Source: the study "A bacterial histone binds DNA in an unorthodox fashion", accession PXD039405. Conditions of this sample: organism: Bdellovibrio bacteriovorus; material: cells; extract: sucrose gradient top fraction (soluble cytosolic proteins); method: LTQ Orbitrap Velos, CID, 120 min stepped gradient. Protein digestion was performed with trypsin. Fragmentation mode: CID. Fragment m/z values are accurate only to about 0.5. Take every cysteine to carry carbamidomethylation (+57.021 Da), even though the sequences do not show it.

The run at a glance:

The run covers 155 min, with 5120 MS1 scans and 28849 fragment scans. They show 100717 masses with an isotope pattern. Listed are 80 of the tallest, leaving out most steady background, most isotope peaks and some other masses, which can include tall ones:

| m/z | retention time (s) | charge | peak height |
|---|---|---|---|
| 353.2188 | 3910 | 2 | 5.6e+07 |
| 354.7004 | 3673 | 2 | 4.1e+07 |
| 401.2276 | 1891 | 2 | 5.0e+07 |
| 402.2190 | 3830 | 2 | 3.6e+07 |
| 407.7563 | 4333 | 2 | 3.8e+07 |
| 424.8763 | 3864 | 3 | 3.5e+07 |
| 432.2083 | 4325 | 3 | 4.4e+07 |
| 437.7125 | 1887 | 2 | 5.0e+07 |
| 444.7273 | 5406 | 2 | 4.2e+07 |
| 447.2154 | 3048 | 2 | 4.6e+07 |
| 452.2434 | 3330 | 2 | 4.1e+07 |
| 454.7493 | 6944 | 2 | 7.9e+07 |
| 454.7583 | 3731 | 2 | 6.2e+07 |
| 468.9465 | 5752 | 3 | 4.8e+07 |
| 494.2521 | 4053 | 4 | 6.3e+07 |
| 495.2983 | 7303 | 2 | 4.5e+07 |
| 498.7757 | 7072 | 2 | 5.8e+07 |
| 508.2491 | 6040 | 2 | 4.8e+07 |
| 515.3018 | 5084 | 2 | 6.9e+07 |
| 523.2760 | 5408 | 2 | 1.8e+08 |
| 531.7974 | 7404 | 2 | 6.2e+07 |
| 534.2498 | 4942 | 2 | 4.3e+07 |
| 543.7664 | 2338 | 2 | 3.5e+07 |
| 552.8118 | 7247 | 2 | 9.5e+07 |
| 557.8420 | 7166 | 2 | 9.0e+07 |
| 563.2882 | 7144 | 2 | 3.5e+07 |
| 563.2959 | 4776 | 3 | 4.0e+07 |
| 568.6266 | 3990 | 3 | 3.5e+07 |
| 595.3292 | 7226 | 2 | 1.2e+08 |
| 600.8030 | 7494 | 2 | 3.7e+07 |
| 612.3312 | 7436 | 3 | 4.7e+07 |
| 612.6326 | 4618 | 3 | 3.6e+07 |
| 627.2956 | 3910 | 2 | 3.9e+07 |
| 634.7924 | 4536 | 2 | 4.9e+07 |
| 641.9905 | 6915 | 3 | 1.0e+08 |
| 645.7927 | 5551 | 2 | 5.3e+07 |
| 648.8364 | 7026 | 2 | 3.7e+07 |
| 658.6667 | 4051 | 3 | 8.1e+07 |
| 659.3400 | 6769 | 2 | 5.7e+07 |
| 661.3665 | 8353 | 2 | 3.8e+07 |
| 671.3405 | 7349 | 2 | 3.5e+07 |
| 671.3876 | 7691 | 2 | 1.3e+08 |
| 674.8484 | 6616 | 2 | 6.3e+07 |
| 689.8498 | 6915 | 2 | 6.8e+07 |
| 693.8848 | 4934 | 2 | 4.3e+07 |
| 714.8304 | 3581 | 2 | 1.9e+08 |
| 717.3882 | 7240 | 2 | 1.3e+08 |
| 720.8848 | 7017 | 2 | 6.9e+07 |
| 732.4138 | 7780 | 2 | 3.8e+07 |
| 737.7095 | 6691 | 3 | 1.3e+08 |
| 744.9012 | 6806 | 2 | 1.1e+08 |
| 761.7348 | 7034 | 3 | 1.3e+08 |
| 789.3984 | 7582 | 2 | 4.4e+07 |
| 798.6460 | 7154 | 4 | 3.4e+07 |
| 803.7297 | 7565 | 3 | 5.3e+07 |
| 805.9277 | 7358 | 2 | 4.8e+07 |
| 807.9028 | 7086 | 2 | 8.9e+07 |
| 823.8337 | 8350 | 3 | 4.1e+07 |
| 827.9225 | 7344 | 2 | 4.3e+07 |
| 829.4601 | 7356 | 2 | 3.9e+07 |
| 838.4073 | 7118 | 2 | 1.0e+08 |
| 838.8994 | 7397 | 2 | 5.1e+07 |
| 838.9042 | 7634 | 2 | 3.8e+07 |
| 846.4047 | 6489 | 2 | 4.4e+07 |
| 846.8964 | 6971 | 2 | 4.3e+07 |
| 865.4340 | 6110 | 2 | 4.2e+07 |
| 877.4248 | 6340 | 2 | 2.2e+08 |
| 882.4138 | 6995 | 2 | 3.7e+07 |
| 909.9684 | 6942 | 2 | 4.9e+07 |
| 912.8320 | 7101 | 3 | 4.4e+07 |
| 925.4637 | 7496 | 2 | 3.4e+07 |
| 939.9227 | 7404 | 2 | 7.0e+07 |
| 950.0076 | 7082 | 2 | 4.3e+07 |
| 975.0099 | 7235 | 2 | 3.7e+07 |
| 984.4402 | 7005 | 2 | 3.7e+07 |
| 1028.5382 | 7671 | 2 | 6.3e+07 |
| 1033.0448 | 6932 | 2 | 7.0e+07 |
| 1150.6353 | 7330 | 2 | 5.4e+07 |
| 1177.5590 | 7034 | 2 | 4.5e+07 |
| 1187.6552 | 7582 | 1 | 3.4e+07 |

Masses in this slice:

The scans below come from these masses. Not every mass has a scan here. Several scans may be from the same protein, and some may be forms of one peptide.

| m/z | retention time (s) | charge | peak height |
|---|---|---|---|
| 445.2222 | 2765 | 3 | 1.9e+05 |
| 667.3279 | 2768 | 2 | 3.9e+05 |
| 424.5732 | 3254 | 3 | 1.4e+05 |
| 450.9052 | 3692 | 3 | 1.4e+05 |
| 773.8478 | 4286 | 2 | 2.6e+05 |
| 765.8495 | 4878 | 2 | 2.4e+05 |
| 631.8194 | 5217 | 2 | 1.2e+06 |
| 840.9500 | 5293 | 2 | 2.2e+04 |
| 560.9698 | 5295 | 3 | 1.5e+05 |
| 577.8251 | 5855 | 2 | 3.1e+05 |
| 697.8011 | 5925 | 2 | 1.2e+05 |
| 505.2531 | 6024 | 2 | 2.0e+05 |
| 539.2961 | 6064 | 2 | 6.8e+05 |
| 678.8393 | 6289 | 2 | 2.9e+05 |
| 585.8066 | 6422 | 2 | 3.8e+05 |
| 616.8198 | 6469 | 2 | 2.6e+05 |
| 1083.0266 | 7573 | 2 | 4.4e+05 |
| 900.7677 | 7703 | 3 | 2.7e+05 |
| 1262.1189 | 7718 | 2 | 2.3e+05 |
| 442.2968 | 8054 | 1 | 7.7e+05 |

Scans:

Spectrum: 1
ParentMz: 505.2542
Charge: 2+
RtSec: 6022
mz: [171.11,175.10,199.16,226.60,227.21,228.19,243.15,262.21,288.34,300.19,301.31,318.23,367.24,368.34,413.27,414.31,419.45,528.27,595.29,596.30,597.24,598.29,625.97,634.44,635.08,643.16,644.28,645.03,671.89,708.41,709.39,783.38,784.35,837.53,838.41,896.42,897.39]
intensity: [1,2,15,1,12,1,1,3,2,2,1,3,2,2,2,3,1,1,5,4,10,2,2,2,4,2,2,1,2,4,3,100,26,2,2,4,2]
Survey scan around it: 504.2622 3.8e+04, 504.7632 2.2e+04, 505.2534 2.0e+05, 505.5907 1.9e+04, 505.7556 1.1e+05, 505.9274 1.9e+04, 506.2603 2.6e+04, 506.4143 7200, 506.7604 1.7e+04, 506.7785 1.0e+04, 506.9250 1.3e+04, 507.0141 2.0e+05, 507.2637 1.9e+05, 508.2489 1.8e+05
Peak labels: 199.16 is a2; 227.21 is b2; 367.24 is y3; 413.27 is b3; 528.27 is b4; 597.24 is y5; 598.29 is y5 isotope; 783.38 is y6; 784.35 is y6 isotope; 896.42 is y7; 897.39 is y7 isotope
Candidate: LLWDDGYK [99%]
From: Phytoene dehydrogenase (Bd1724, Q6MMB2)

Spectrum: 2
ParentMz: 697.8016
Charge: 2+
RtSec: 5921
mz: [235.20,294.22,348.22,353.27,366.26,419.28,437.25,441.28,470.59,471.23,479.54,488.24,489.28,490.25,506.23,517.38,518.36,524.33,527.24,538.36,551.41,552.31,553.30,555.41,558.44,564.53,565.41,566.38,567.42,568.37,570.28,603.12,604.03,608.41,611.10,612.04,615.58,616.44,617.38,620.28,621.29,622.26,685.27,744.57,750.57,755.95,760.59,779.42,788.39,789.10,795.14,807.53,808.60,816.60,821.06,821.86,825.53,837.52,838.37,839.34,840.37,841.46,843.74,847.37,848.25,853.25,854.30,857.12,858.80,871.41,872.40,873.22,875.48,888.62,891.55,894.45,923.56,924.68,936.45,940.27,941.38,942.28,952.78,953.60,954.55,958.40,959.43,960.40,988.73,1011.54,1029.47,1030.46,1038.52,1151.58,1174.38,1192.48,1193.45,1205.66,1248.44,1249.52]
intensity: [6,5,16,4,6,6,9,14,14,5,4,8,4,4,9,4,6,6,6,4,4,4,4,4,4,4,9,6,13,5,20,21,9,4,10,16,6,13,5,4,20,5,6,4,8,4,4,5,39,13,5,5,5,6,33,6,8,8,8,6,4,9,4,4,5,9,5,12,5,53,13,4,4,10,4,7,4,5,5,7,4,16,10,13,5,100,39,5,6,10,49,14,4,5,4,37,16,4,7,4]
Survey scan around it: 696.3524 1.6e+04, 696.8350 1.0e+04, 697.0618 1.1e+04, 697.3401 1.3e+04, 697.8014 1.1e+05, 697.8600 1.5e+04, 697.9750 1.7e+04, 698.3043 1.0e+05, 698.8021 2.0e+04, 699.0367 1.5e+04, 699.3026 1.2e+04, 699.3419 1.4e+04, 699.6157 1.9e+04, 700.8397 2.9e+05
Peak labels: 294.22 is y2; 348.22 is b3-18; 366.26 is b3; 419.28 is b4-18; 437.25 is b4; 441.28 is y3; 506.23 is b5-18; 524.33 is b5; 552.31 is y4-18; 570.28 is y4; 685.27 is y5; 871.41 is y6; 872.40 is y6 isotope; 936.45 is b8-18; 958.40 is y7; 959.43 is y7 isotope; 1011.54 is y8-18; 1029.47 is y8; 1030.46 is y8 isotope; 1192.48 is y9; 1193.45 is y9 isotope; 1248.44 is b10; 1249.52 is b10 isotope
Candidate: TTYASWDEFM(ox)K [99%]
From: RNA methyltransferase, TrmH family, group 1 (Bd3538, Q6MHK3)

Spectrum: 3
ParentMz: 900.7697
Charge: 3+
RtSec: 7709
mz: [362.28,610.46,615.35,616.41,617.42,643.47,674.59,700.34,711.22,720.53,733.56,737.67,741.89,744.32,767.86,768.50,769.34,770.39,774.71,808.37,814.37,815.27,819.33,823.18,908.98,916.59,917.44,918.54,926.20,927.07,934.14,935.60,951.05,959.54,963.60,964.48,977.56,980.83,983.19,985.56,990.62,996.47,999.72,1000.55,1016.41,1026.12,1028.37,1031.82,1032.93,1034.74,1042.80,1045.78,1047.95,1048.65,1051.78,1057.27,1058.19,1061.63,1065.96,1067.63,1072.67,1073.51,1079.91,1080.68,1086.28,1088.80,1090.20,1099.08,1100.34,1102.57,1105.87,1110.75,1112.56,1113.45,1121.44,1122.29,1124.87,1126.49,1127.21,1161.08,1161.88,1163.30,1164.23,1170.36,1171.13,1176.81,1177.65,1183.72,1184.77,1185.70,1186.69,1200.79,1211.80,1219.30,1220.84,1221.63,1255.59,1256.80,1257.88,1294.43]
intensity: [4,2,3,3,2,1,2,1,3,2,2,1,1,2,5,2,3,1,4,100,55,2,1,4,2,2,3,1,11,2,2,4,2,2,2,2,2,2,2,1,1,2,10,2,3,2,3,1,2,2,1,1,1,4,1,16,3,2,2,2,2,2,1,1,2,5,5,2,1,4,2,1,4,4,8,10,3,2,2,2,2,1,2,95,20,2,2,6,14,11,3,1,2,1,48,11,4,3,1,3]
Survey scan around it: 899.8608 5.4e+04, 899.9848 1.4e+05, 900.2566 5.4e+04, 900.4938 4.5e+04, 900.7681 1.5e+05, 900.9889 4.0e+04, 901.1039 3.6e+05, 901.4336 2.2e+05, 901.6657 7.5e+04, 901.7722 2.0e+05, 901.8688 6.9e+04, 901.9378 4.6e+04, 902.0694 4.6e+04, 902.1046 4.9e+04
Peak labels: 362.28 is b3; 808.37 is y22-18^3; 814.37 is y22^3; 926.20 is y17^2; 935.60 is y9; 999.72 is y18^2; 1057.27 is y19^2; 1072.67 is y10; 1073.51 is y10 isotope; 1121.44 is y20^2; 1170.36 is y21^2; 1220.84 is y22^2; 1294.43 is y23^2
Candidate: IFTPEDFSTELNSFHGSAFSLEPK [99%]
From: Phytoene dehydrogenase (Bd1724, Q6MMB2)

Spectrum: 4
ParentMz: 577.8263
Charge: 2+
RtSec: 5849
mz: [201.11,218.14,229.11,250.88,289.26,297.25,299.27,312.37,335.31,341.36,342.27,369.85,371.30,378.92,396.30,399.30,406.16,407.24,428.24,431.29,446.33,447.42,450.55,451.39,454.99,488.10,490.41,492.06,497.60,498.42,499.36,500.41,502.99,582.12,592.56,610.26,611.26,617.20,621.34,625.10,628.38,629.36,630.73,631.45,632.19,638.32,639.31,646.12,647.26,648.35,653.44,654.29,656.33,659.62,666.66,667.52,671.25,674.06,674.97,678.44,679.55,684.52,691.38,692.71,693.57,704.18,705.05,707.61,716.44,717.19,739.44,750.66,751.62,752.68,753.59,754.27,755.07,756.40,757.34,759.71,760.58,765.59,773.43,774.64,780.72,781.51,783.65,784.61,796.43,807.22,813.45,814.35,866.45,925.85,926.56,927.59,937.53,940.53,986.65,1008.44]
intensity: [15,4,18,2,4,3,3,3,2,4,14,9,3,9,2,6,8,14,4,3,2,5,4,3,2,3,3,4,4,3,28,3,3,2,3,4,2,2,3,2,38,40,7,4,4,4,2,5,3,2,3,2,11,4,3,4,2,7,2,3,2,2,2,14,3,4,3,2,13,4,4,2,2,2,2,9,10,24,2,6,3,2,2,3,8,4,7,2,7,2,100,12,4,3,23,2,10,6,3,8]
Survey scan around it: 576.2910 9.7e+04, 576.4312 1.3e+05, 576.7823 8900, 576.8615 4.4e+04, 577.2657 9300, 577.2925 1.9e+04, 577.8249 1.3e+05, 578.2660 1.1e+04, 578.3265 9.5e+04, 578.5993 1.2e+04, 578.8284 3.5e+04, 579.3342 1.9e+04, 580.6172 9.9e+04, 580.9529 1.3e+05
Peak labels: 201.11 is a2 or y2-17; 218.14 is y2; 229.11 is b2; 289.26 is y3; 342.27 is b3; 369.85 is y7-18^2; 371.30 is a4; 378.92 is y7^2; 399.30 is b4; 407.24 is y8^2; 499.36 is y5; 500.41 is y5 isotope; 628.38 is y6; 638.32 is b6-18; 656.33 is b6; 739.44 is y7-17; 756.40 is y7; 757.34 is y7 isotope; 796.43 is y8-17; 813.45 is y8; 814.35 is y8 isotope; 866.45 is b8; 926.56 is y9; 927.59 is y9 isotope; 937.53 is b9
Candidate: DLLGQEPLAAK [99%]
From: Phytoene dehydrogenase (Bd1724, Q6MMB2)

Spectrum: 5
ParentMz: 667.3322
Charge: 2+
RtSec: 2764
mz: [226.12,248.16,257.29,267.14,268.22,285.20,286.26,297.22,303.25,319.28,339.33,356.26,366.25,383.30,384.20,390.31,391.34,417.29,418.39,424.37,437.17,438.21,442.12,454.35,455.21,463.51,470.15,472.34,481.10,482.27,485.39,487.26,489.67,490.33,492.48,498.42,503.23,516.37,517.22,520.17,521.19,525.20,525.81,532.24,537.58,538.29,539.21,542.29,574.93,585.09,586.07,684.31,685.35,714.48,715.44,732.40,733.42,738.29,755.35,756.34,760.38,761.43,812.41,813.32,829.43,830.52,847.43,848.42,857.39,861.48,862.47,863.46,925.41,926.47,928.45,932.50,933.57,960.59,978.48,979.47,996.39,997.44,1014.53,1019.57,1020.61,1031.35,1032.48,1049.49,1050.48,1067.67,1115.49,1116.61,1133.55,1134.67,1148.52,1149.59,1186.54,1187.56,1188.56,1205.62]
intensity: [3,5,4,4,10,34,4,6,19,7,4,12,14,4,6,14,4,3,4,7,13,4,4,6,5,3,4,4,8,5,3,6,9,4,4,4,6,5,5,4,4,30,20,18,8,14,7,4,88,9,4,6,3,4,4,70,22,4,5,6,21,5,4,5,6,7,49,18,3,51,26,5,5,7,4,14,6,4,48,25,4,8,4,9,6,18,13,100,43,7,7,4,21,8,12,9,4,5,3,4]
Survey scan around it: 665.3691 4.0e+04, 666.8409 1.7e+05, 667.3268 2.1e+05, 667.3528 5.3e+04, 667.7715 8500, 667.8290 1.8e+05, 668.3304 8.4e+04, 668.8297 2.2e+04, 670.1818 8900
Peak labels: 267.14 is b3-18; 268.22 is b3-17; 285.20 is b3; 303.25 is y2; 356.26 is b4; 418.39 is y3; 470.15 is b5-17; 487.26 is b5; 489.67 is y8^2; 525.20 is y9^2; 532.24 is y4; 574.93 is y10^2; 714.48 is y6-18; 715.44 is y6-17; 732.40 is y6; 733.42 is y6 isotope; 829.43 is y7-18; 847.43 is y7; 848.42 is y7 isotope; 978.48 is y8; 979.47 is y8 isotope; 1031.35 is b10; 1049.49 is y9; 1050.48 is y9 isotope; 1148.52 is y10; 1149.59 is y10 isotope; 1187.56 is b11; 1188.56 is b11 isotope
Candidate: NAVAMDSLNDRK [99%]
From: Putative lipoprotein (Bd0275, Q6MR26)

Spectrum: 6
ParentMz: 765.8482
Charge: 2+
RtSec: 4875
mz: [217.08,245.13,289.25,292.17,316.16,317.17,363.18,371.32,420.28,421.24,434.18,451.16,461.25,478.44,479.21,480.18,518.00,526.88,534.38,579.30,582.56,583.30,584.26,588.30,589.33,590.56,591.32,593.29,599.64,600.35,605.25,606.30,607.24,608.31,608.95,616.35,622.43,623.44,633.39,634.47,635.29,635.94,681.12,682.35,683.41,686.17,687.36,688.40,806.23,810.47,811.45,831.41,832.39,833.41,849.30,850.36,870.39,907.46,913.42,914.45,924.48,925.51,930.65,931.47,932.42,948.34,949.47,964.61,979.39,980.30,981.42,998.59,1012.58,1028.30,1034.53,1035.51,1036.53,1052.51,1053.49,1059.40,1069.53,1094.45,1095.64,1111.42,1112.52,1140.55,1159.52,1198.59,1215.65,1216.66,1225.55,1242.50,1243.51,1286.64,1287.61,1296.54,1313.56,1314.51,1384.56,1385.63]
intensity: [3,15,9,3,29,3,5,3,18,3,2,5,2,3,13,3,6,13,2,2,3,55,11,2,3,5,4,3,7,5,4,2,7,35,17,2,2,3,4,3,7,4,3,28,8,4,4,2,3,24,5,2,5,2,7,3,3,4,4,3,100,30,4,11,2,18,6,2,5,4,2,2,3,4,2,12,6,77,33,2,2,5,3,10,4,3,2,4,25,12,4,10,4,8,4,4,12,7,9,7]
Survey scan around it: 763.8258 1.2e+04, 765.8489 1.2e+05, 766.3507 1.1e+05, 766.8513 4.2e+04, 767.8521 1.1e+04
Peak labels: 217.08 is a2; 245.13 is b2; 289.25 is y3; 316.16 is b3; 420.28 is y4; 421.24 is y4 isotope; 451.16 is a4; 461.25 is b4-18; 479.21 is b4; 480.18 is b4 isotope; 526.88 is y9^2; 579.30 is a5; 583.30 is y5; 584.26 is y5 isotope; 589.33 is b5-18; 607.24 is b5; 608.31 is y10^2; 682.35 is y6; 683.41 is y6 isotope; 810.47 is y7; 811.45 is y7 isotope; 831.41 is b7-18; 832.39 is b7-17; 833.41 is b7-17 isotope; 849.30 is b7; 850.36 is b7 isotope; 907.46 is y8-17; 924.48 is y8; 925.51 is y8 isotope; 931.47 is b8-17; 932.42 is b8-17 isotope; 948.34 is b8; 949.47 is b8 isotope; 1034.53 is y9-18; 1035.51 is y9-17; 1036.53 is y9-17 isotope; 1052.51 is y9; 1053.49 is y9 isotope; 1094.45 is b9-17; 1095.64 is b9-17 isotope; 1111.42 is b9; 1112.52 is b9 isotope; 1198.59 is y10-17; 1215.65 is y10; 1216.66 is y10 isotope; 1225.55 is b10-17; 1242.50 is b10; 1243.51 is b10 isotope; 1286.64 is y11; 1287.61 is y11 isotope; 1296.54 is b11-17; 1313.56 is b11; 1314.51 is b11 isotope; 1384.56 is b12; 1385.63 is b12 isotope
Candidate: DEAYQNQVYMAAK [99%]
From: Small ribosomal subunit protein uS4B (rpsD2, Q6MIP0)

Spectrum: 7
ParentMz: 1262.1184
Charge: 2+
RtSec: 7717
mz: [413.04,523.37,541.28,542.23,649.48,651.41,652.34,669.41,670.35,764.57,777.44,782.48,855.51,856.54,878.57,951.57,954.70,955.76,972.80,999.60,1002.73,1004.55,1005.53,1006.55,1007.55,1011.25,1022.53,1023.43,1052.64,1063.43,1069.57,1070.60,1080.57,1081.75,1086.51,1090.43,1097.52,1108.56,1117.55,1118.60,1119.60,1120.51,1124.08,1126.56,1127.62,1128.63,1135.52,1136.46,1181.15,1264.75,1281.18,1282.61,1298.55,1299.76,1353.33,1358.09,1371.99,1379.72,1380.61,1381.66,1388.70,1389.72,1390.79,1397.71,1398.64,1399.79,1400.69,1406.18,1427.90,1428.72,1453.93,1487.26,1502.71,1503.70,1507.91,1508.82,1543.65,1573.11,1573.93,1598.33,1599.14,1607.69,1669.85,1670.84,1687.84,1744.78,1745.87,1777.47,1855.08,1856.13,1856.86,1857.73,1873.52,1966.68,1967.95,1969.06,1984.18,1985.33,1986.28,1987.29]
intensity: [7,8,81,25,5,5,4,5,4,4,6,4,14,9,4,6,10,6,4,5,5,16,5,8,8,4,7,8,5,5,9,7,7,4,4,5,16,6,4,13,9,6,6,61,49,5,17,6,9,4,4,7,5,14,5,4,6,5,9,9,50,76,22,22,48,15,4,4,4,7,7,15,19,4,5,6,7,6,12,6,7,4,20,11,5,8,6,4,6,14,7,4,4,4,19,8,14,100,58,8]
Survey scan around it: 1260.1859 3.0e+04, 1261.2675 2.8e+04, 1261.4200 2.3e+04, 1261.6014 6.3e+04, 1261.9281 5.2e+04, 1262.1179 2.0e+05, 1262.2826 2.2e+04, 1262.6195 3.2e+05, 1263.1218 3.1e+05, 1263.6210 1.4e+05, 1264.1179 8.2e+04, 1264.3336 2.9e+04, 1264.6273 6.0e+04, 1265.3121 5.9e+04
Peak labels: 523.37 is y5-18; 541.28 is y5; 542.23 is y5 isotope; 669.41 is y6; 855.51 is y7; 856.54 is y7 isotope; 951.57 is b8; 954.70 is y8; 955.76 is y8 isotope; 1004.55 is b9-18; 1022.53 is b9; 1069.57 is y9; 1070.60 is y9 isotope; 1108.56 is y10-18; 1117.55 is b10-18; 1118.60 is b10-17; 1119.60 is b10-17 isotope; 1126.56 is y10; 1127.62 is y10 isotope; 1135.52 is b10; 1136.46 is b10 isotope; 1298.55 is b11; 1379.72 is b12-18; 1380.61 is b12-17; 1381.66 is b12-17 isotope; 1388.70 is y12; 1397.71 is b12; 1669.85 is y15-17; 1670.84 is y15-17 isotope
Candidate: EVQFFEGNAIYVGDVWQPPAEK [99%]
From: Putative lipoprotein (Bd0275, Q6MR26)

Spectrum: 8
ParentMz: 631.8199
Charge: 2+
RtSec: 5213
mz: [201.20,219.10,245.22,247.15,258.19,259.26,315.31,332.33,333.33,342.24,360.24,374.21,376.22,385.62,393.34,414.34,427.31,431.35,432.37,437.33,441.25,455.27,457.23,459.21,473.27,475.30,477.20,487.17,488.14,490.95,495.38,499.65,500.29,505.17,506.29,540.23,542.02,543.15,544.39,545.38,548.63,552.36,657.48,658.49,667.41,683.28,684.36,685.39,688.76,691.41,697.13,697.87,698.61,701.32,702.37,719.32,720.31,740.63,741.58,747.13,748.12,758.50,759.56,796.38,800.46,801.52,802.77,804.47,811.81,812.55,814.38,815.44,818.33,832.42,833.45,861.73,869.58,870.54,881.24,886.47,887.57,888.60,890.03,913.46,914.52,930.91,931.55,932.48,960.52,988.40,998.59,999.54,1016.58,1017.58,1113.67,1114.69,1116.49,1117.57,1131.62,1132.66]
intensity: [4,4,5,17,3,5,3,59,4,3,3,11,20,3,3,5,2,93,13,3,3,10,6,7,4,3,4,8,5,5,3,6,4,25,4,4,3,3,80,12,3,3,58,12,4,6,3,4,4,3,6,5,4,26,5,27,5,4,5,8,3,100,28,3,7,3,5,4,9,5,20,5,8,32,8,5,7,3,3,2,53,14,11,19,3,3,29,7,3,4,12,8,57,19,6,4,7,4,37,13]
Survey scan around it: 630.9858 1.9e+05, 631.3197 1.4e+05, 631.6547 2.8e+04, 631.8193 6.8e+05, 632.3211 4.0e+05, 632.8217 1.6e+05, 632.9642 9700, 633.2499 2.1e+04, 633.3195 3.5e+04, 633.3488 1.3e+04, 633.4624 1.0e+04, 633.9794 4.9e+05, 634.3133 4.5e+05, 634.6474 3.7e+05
Peak labels: 219.10 is a2; 247.15 is b2; 258.19 is y2-17; 332.33 is y3; 376.22 is b3; 431.35 is y4; 432.37 is y4 isotope; 477.20 is a4; 487.17 is b4-18; 505.17 is b4; 506.29 is b4 isotope; 544.39 is y5; 545.38 is y5 isotope; 657.48 is y6; 658.49 is y6 isotope; 701.32 is b6-18; 702.37 is b6-18 isotope; 719.32 is b6; 720.31 is b6 isotope; 758.50 is y7; 759.56 is y7 isotope; 804.47 is a7; 814.38 is b7-18; 815.44 is b7-18 isotope; 832.42 is b7; 833.45 is b7 isotope; 869.58 is y8-18; 887.57 is y8; 888.60 is y8 isotope; 913.46 is b8-18; 914.52 is b8-18 isotope; 931.55 is b8; 932.48 is b8 isotope; 960.52 is a9; 998.59 is y9-18; 1016.58 is y9; 1017.58 is y9 isotope; 1113.67 is y10-18; 1116.49 is b10; 1117.57 is b10 isotope; 1131.62 is y10; 1132.66 is y10 isotope
Candidate: MDEETLIVGQK [99%]
From: Cytochrome c domain-containing protein (Bd1611, Q6MML6)

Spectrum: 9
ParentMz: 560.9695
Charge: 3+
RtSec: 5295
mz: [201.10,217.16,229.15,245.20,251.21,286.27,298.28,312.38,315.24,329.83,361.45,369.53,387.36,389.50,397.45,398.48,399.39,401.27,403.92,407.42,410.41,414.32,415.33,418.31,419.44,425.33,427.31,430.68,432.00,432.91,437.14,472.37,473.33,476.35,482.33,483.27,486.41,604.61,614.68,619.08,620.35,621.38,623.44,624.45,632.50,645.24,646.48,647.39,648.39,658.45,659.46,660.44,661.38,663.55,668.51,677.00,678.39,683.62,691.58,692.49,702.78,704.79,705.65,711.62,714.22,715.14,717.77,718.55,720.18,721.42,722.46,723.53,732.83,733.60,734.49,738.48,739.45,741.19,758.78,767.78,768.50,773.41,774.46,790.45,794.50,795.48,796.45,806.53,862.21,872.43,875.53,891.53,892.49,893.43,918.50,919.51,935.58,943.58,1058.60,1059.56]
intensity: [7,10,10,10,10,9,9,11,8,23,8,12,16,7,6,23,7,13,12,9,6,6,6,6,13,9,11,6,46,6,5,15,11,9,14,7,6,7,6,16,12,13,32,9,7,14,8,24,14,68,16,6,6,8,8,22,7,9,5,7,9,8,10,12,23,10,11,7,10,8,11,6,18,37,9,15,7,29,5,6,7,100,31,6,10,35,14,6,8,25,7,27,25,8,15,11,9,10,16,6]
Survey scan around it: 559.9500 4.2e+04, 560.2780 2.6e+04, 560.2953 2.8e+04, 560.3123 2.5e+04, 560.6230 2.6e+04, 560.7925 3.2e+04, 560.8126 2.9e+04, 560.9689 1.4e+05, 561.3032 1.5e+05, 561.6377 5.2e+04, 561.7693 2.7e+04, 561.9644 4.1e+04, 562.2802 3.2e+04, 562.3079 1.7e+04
Peak labels: 312.38 is b6^2; 329.83 is y6^2; 361.45 is y3; 387.36 is y7^2; 398.48 is b8^2; 414.32 is y4-18; 425.33 is a4; 472.37 is y9^2; 482.33 is a5; 623.44 is b6; 624.45 is b6 isotope; 658.45 is y6; 659.46 is y6 isotope; 711.62 is b14^2; 738.48 is b7; 739.45 is b7 isotope; 773.41 is y7; 774.46 is y7 isotope; 795.48 is b8; 796.45 is b8 isotope; 943.58 is y9; 1058.60 is y10; 1059.56 is y10 isotope
Candidate: RAPQGIDGIDPEATLK [99%]
From: RNA methyltransferase, TrmH family, group 1 (Bd3538, Q6MHK3)

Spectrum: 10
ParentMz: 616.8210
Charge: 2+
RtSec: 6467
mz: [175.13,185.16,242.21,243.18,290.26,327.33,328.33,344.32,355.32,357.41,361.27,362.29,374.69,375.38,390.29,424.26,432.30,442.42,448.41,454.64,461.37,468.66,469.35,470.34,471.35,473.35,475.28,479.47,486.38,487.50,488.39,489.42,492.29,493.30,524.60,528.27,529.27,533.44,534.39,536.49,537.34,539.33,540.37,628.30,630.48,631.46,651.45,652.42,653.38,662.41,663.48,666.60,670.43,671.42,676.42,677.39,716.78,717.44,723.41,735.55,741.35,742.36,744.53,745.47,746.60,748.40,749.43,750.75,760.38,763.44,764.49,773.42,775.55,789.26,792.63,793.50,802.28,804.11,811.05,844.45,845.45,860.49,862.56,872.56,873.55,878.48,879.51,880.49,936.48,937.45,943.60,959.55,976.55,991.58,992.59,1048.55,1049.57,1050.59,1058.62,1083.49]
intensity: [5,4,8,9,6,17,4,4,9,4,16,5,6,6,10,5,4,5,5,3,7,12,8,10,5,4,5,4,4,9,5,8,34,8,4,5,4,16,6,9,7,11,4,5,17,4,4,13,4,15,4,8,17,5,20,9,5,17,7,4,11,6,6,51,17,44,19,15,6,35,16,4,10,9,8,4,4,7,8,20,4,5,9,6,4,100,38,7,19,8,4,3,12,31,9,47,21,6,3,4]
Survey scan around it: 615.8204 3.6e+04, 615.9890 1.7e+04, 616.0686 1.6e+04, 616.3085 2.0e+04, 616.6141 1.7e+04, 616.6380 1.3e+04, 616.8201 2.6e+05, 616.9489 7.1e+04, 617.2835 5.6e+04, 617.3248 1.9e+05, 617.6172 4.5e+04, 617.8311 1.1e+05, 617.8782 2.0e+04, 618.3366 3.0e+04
Peak labels: none made
Candidate: unknown

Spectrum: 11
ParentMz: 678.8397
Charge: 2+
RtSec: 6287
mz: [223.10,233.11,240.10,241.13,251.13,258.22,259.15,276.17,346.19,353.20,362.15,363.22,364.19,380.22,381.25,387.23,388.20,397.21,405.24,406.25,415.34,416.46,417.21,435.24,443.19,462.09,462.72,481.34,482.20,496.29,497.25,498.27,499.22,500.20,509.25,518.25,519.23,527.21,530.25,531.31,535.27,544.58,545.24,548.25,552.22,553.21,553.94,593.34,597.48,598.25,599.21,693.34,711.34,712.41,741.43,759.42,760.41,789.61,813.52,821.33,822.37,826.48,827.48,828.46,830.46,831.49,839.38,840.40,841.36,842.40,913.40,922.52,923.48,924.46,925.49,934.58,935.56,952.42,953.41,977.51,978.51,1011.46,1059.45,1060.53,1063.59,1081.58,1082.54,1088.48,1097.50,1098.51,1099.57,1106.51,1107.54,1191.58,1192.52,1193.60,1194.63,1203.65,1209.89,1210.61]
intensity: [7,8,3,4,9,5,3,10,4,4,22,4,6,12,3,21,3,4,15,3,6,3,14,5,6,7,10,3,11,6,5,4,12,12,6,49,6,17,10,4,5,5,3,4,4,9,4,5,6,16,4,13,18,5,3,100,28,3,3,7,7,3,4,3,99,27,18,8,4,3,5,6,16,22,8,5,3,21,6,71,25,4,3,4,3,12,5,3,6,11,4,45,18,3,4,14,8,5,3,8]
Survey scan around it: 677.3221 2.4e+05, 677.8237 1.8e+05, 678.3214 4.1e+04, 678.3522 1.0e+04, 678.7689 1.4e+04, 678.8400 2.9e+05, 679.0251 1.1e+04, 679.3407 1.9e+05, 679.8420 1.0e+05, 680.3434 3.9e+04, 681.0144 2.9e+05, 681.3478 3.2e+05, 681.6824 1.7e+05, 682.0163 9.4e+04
Peak labels: 223.10 is a2; 233.11 is b2-18; 251.13 is b2; 258.22 is y2-18; 276.17 is y2; 362.15 is b3-18; 363.22 is b3-18 isotope; 380.22 is b3 or y6^2; 387.23 is y3-18; 405.24 is y3; 406.25 is y3 isotope; 499.22 is a4; 500.20 is y4-18; 509.25 is b4-18; 518.25 is y4; 519.23 is y4 isotope; 527.21 is b4; 598.25 is b5; 599.21 is b5 isotope; 693.34 is b6-18; 711.34 is b6; 712.41 is b6 isotope; 741.43 is y6-18; 759.42 is y6; 760.41 is y6 isotope; 813.52 is y7-17; 821.33 is b7-18; 822.37 is b7-17; 830.46 is y7; 831.49 is y7 isotope; 839.38 is b7; 840.40 is b7 isotope; 924.46 is a8; 952.42 is b8; 953.41 is b8 isotope; 977.51 is y8; 978.51 is y8 isotope; 1063.59 is b9-18; 1081.58 is b9; 1082.54 is b9 isotope; 1088.48 is y9-18; 1106.51 is y9; 1107.54 is y9 isotope; 1192.52 is b10-18; 1193.60 is y10; 1194.63 is y10 isotope; 1210.61 is b10
Candidate: YSEFALQLEEK [99%]
From: Small ribosomal subunit protein uS4B (rpsD2, Q6MIP0)

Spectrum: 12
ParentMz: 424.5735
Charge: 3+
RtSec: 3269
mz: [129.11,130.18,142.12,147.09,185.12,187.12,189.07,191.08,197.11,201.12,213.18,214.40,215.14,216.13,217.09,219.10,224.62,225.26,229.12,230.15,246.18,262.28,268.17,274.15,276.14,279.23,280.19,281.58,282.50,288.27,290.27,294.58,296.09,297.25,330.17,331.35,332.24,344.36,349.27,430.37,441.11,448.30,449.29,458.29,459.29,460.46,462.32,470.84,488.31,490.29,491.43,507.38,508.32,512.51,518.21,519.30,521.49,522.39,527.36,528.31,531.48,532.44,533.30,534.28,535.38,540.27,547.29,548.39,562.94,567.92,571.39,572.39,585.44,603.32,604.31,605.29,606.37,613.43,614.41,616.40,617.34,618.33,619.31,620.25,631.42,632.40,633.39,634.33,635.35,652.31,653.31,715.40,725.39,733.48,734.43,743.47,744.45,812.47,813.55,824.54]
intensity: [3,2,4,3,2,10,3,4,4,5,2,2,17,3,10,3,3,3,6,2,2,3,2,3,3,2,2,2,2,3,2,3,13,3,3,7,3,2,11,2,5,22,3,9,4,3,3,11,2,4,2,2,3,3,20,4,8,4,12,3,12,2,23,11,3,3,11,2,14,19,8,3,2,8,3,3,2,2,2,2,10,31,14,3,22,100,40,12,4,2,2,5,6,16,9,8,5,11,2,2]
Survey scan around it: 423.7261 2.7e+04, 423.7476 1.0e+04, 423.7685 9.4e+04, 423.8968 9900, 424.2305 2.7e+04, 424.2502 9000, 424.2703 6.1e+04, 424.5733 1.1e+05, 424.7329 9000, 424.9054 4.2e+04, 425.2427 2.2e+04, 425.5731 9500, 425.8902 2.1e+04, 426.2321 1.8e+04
Peak labels: 129.11 is y1-18; 147.09 is y1; 191.08 is a2; 201.12 is b2-18; 219.10 is b2; 349.27 is y3; 448.30 is y4; 449.29 is y4 isotope; 470.84 is y9^2; 527.36 is y10^2; 540.27 is b5-17; 547.29 is y5; 548.39 is y5 isotope; 562.94 is y11^2; 618.33 is y6; 619.31 is y6 isotope; 715.40 is y7; 725.39 is b7; 812.47 is y8; 813.55 is y8 isotope; 824.54 is b8
Candidate: M(ox)ALKPPAVVSDK [99%]
From: Cytochrome c domain-containing protein (Bd1611, Q6MML6)

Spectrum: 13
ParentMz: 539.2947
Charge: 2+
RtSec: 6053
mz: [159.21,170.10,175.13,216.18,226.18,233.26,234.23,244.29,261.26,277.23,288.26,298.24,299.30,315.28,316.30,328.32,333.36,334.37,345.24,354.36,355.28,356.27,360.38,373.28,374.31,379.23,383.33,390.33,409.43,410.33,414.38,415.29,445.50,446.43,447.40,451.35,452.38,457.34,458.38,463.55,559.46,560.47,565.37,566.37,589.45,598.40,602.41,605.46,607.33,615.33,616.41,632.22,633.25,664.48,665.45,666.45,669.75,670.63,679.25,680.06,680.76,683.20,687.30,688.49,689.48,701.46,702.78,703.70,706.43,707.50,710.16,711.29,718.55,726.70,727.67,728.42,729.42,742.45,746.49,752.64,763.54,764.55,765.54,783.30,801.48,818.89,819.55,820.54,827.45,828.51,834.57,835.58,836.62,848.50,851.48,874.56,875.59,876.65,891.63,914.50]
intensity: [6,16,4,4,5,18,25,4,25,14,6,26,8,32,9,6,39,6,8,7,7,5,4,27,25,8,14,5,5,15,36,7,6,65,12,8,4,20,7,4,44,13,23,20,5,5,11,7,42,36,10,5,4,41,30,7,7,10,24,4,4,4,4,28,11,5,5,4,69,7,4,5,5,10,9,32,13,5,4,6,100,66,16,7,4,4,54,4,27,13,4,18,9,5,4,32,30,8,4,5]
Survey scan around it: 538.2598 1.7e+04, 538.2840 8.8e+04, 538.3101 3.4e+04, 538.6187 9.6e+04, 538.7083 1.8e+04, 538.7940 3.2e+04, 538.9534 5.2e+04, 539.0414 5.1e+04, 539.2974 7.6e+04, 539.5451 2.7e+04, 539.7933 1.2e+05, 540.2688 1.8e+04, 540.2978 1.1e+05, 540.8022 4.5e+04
Peak labels: 175.13 is y1; 288.26 is y2; 298.24 is b2-17; 315.28 is b2; 414.38 is b3; 415.29 is b3 isotope; 446.43 is y7^2; 451.35 is y3; 565.37 is y4; 664.48 is y5; 746.49 is y6-17; 763.54 is y6; 891.63 is y7
Candidate: WQVVNYIR [99%]
From: Cytochrome c domain-containing protein (Bd1611, Q6MML6)

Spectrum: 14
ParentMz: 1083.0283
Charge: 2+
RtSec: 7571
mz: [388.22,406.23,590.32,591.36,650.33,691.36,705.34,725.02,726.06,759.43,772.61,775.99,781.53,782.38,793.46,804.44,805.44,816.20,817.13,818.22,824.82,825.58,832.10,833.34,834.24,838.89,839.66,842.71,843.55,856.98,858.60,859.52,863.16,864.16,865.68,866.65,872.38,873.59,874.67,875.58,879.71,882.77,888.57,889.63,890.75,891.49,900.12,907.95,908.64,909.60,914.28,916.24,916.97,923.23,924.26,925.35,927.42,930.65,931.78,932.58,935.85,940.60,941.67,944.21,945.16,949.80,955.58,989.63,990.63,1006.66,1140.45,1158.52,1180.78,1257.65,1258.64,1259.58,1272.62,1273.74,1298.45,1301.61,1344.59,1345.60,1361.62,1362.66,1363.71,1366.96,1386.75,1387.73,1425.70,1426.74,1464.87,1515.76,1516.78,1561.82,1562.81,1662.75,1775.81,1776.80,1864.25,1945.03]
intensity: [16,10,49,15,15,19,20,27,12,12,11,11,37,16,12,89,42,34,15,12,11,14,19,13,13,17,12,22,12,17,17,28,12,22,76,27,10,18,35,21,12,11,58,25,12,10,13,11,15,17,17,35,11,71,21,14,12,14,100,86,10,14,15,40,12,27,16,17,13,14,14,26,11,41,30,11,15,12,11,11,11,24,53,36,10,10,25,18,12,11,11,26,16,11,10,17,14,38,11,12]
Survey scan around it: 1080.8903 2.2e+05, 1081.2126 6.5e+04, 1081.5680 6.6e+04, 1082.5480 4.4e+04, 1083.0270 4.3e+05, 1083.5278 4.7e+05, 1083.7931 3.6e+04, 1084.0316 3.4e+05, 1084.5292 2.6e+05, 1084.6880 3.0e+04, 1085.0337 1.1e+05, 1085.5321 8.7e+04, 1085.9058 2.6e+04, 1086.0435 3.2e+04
Peak labels: none made
Candidate: unknown

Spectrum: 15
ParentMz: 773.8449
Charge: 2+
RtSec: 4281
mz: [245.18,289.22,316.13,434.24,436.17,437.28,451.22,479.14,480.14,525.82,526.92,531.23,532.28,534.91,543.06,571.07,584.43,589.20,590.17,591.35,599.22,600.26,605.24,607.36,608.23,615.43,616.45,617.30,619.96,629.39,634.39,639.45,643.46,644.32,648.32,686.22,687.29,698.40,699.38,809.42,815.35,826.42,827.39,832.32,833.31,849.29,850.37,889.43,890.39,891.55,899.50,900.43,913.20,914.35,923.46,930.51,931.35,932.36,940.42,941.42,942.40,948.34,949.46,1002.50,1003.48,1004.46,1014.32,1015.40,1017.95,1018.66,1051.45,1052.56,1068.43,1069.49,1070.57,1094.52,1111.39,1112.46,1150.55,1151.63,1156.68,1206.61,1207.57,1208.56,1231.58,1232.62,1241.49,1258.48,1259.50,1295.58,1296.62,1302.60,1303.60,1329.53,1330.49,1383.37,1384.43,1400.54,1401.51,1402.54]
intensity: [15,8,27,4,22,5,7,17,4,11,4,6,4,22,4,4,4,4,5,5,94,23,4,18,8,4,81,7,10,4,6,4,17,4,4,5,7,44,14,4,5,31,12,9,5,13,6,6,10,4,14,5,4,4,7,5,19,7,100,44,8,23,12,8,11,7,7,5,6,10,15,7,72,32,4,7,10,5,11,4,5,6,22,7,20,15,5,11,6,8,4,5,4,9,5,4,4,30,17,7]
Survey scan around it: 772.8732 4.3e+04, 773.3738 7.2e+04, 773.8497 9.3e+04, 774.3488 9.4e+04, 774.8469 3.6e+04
Against scan 6, the neutral mass is about 15.99 Da heavier. Recurring here: scan 6's b2, b3, b4, b7, b8, b9 and y3. Moved by the same mass: that scan's b10 to 1258.48, b11 to 1329.53, b12 to 1400.54, y4 to 436.17, y5 to 599.22.
Peak labels: 245.18 is b2; 289.22 is y3; 316.13 is b3; 436.17 is y4; 437.28 is y4 isotope; 451.22 is a4; 479.14 is b4; 480.14 is b4 isotope; 534.91 is y9^2; 589.20 is b5-18; 590.17 is b5-17; 599.22 is y5; 600.26 is y5 isotope; 616.45 is y10^2; 698.40 is y6; 699.38 is y6 isotope; 809.42 is y7-17; 826.42 is y7; 827.39 is y7 isotope; 832.32 is b7-17; 833.31 is b7-17 isotope; 849.29 is b7; 850.37 is b7 isotope; 923.46 is y8-17; 931.35 is b8-17; 932.36 is b8-17 isotope; 940.42 is y8; 941.42 is y8 isotope; 948.34 is b8; 949.46 is b8 isotope; 1051.45 is y9-17; 1052.56 is y9-17 isotope; 1068.43 is y9; 1069.49 is y9 isotope; 1111.39 is b9; 1112.46 is b9 isotope; 1231.58 is y10; 1232.62 is y10 isotope; 1241.49 is b10-17; 1258.48 is b10; 1259.50 is b10 isotope; 1302.60 is y11; 1303.60 is y11 isotope; 1329.53 is b11; 1330.49 is b11 isotope; 1400.54 is b12; 1401.51 is b12 isotope
Candidate: DEAYQNQVYM(ox)AAK [99%]
From: Small ribosomal subunit protein uS4B (rpsD2, Q6MIP0)

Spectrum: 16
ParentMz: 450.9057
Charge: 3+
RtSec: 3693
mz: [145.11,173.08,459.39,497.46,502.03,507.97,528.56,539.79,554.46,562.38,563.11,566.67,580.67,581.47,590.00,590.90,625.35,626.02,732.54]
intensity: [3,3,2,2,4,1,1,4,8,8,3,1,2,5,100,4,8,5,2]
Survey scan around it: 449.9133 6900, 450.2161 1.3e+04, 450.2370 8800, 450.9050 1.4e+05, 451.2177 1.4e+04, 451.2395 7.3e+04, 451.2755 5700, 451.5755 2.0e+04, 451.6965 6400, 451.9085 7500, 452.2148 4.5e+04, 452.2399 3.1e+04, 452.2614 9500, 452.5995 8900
Peak labels: 145.11 is a2; 173.08 is b2; 554.46 is y10^2; 590.00 is y11^2
Candidate: ATALTSSVM(ox)QVAR [35%] / VLFVCLGNICR [20%]
From: MFS transporter (AZI86_08540, A0A150WRC5), if the peptide is right

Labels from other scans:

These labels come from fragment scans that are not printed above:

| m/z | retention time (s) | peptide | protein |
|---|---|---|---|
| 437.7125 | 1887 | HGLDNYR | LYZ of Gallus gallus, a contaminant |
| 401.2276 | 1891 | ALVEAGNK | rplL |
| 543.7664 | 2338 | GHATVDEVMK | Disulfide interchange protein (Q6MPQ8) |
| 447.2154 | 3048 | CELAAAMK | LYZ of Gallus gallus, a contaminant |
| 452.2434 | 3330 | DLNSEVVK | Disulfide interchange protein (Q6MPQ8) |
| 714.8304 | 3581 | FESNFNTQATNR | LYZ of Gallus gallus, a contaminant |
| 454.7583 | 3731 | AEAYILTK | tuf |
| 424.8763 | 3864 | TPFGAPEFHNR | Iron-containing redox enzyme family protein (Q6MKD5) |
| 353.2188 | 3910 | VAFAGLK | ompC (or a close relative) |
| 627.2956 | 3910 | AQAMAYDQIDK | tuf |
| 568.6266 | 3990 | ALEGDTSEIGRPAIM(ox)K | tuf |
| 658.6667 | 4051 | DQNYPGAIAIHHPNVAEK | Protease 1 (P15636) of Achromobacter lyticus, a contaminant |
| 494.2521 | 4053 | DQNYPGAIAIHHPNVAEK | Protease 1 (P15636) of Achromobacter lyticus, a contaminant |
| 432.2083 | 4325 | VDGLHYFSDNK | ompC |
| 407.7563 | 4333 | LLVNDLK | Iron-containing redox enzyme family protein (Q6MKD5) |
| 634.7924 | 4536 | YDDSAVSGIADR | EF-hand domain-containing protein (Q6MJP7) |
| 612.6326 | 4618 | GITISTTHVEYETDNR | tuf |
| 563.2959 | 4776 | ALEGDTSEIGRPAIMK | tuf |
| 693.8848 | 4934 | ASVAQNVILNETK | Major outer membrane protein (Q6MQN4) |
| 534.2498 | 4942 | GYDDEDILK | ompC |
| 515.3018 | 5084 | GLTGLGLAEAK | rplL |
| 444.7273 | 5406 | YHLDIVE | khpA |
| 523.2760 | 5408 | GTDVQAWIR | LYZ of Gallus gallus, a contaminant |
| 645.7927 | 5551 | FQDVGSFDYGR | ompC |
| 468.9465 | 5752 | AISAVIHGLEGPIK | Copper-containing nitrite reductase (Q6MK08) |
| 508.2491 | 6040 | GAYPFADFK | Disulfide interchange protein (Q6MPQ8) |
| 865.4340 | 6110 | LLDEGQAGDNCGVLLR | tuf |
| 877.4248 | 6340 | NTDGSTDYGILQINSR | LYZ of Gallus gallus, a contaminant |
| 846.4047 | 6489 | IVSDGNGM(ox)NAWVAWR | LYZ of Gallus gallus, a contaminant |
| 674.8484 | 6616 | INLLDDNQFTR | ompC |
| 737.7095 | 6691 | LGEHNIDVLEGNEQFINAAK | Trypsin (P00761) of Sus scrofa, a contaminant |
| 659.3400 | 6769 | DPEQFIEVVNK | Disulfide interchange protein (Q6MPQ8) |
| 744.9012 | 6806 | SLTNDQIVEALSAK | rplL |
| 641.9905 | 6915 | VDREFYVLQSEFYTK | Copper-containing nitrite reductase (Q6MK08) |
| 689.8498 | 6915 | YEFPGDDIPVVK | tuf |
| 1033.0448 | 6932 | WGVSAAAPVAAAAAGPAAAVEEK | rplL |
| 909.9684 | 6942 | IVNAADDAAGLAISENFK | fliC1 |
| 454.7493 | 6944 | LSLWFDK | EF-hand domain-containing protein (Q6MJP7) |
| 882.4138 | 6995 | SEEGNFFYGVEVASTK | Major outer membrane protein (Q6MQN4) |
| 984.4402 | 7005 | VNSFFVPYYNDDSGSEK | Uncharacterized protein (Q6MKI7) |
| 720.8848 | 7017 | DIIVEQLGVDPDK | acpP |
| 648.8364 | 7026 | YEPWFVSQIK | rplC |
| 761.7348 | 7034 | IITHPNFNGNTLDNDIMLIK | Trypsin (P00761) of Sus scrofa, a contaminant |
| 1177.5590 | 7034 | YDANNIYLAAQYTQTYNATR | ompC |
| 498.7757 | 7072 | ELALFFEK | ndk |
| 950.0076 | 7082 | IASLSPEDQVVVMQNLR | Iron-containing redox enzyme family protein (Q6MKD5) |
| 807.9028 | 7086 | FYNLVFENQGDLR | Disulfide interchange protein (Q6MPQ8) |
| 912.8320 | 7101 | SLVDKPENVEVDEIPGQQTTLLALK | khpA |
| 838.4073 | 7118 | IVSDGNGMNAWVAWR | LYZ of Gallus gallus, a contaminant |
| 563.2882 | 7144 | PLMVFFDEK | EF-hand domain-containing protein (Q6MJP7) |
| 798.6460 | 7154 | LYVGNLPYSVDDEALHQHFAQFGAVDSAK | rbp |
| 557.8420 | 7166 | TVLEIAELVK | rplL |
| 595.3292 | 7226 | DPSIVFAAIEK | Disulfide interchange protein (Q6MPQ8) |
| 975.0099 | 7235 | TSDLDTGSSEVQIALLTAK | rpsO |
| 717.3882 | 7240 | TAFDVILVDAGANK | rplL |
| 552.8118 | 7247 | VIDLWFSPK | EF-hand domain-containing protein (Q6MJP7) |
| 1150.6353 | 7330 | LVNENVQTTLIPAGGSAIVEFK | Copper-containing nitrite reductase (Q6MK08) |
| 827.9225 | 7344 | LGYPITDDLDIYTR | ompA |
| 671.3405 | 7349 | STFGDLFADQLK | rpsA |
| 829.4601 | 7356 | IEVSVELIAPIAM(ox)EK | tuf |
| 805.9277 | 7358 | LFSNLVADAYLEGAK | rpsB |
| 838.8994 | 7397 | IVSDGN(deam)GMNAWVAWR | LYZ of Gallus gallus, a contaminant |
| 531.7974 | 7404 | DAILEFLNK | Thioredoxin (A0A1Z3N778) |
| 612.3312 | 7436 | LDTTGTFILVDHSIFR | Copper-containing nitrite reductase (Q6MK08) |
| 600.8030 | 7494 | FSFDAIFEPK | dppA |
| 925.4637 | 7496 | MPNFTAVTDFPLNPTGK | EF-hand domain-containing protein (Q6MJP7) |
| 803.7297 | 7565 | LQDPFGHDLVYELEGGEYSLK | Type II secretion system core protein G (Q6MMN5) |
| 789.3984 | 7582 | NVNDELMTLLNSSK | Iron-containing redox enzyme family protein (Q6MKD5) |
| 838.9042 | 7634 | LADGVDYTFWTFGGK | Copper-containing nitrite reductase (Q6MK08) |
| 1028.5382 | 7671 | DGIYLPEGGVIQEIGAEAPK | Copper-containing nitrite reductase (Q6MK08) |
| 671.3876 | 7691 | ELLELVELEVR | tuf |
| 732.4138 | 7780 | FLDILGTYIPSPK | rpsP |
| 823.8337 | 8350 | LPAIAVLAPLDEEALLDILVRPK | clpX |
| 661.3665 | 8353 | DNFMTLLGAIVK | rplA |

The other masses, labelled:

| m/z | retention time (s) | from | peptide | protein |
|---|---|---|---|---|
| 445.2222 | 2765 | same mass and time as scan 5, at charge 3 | NAVAMDSLNDRK | Putative lipoprotein (Q6MR26) |
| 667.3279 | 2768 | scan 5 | NAVAMDSLNDRK | Putative lipoprotein (Q6MR26) |
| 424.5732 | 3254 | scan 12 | M(ox)ALKPPAVVSDK | Cytochrome c domain-containing protein (Q6MML6) |
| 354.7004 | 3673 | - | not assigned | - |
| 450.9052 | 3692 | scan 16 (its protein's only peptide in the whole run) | ATALTSSVM(ox)QVAR (only a guess) | MFS transporter (A0A150WRC5), if the peptide is right (rests on one peptide) |
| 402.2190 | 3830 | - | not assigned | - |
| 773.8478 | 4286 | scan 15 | DEAYQNQVYM(ox)AAK | rpsD2 |
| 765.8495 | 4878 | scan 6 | DEAYQNQVYMAAK | rpsD2 |
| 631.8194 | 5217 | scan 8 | MDEETLIVGQK | Cytochrome c domain-containing protein (Q6MML6) |
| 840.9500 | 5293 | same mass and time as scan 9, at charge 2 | RAPQGIDGIDPEATLK | RNA methyltransferase, TrmH family, group 1 (Q6MHK3) |
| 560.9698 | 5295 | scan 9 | RAPQGIDGIDPEATLK | RNA methyltransferase, TrmH family, group 1 (Q6MHK3) |
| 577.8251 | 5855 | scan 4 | DLLGQEPLAAK | Phytoene dehydrogenase (Q6MMB2) |
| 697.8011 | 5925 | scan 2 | TTYASWDEFM(ox)K | RNA methyltransferase, TrmH family, group 1 (Q6MHK3) |
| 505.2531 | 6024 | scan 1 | LLWDDGYK | Phytoene dehydrogenase (Q6MMB2) |
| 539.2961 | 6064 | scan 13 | WQVVNYIR | Cytochrome c domain-containing protein (Q6MML6) |
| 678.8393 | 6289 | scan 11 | YSEFALQLEEK | rpsD2 |
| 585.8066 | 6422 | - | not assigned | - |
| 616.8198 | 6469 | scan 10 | not assigned | - |
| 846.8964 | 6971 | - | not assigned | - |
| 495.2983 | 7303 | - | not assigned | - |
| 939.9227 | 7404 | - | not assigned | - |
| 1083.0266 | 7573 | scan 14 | not assigned | - |
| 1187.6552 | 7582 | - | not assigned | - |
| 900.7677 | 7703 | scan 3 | IFTPEDFSTELNSFHGSAFSLEPK | Phytoene dehydrogenase (Q6MMB2) |
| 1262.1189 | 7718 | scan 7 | EVQFFEGNAIYVGDVWQPPAEK | Putative lipoprotein (Q6MR26) |
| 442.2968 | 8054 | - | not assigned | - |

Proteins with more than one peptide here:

- Scans 1, 3 and 4: 3 peptides of Phytoene dehydrogenase (Bd1724, Q6MMB2). These scans cover residues 92-99, 285-295 and 421-444 of its 495 residues.
- Scans 2 and 9: 2 peptides of RNA methyltransferase, TrmH family, group 1 (Bd3538, Q6MHK3). These scans cover residues 63-73 and 185-200 of its 261 residues.
- Scans 5 and 7: 2 peptides of Putative lipoprotein (Bd0275, Q6MR26). These scans cover residues 72-105 of its 147 residues.
- Scans 6, 11 and 15: 2 peptides of Small ribosomal subunit protein uS4B (rpsD2, Q6MIP0). These scans cover residues 46-56 and 146-158 of its 208 residues.
- Scans 8, 12 and 13: 3 peptides of Cytochrome c domain-containing protein (Bd1611, Q6MML6). These scans cover residues 96-106, 134-145 and 178-185 of its 193 residues.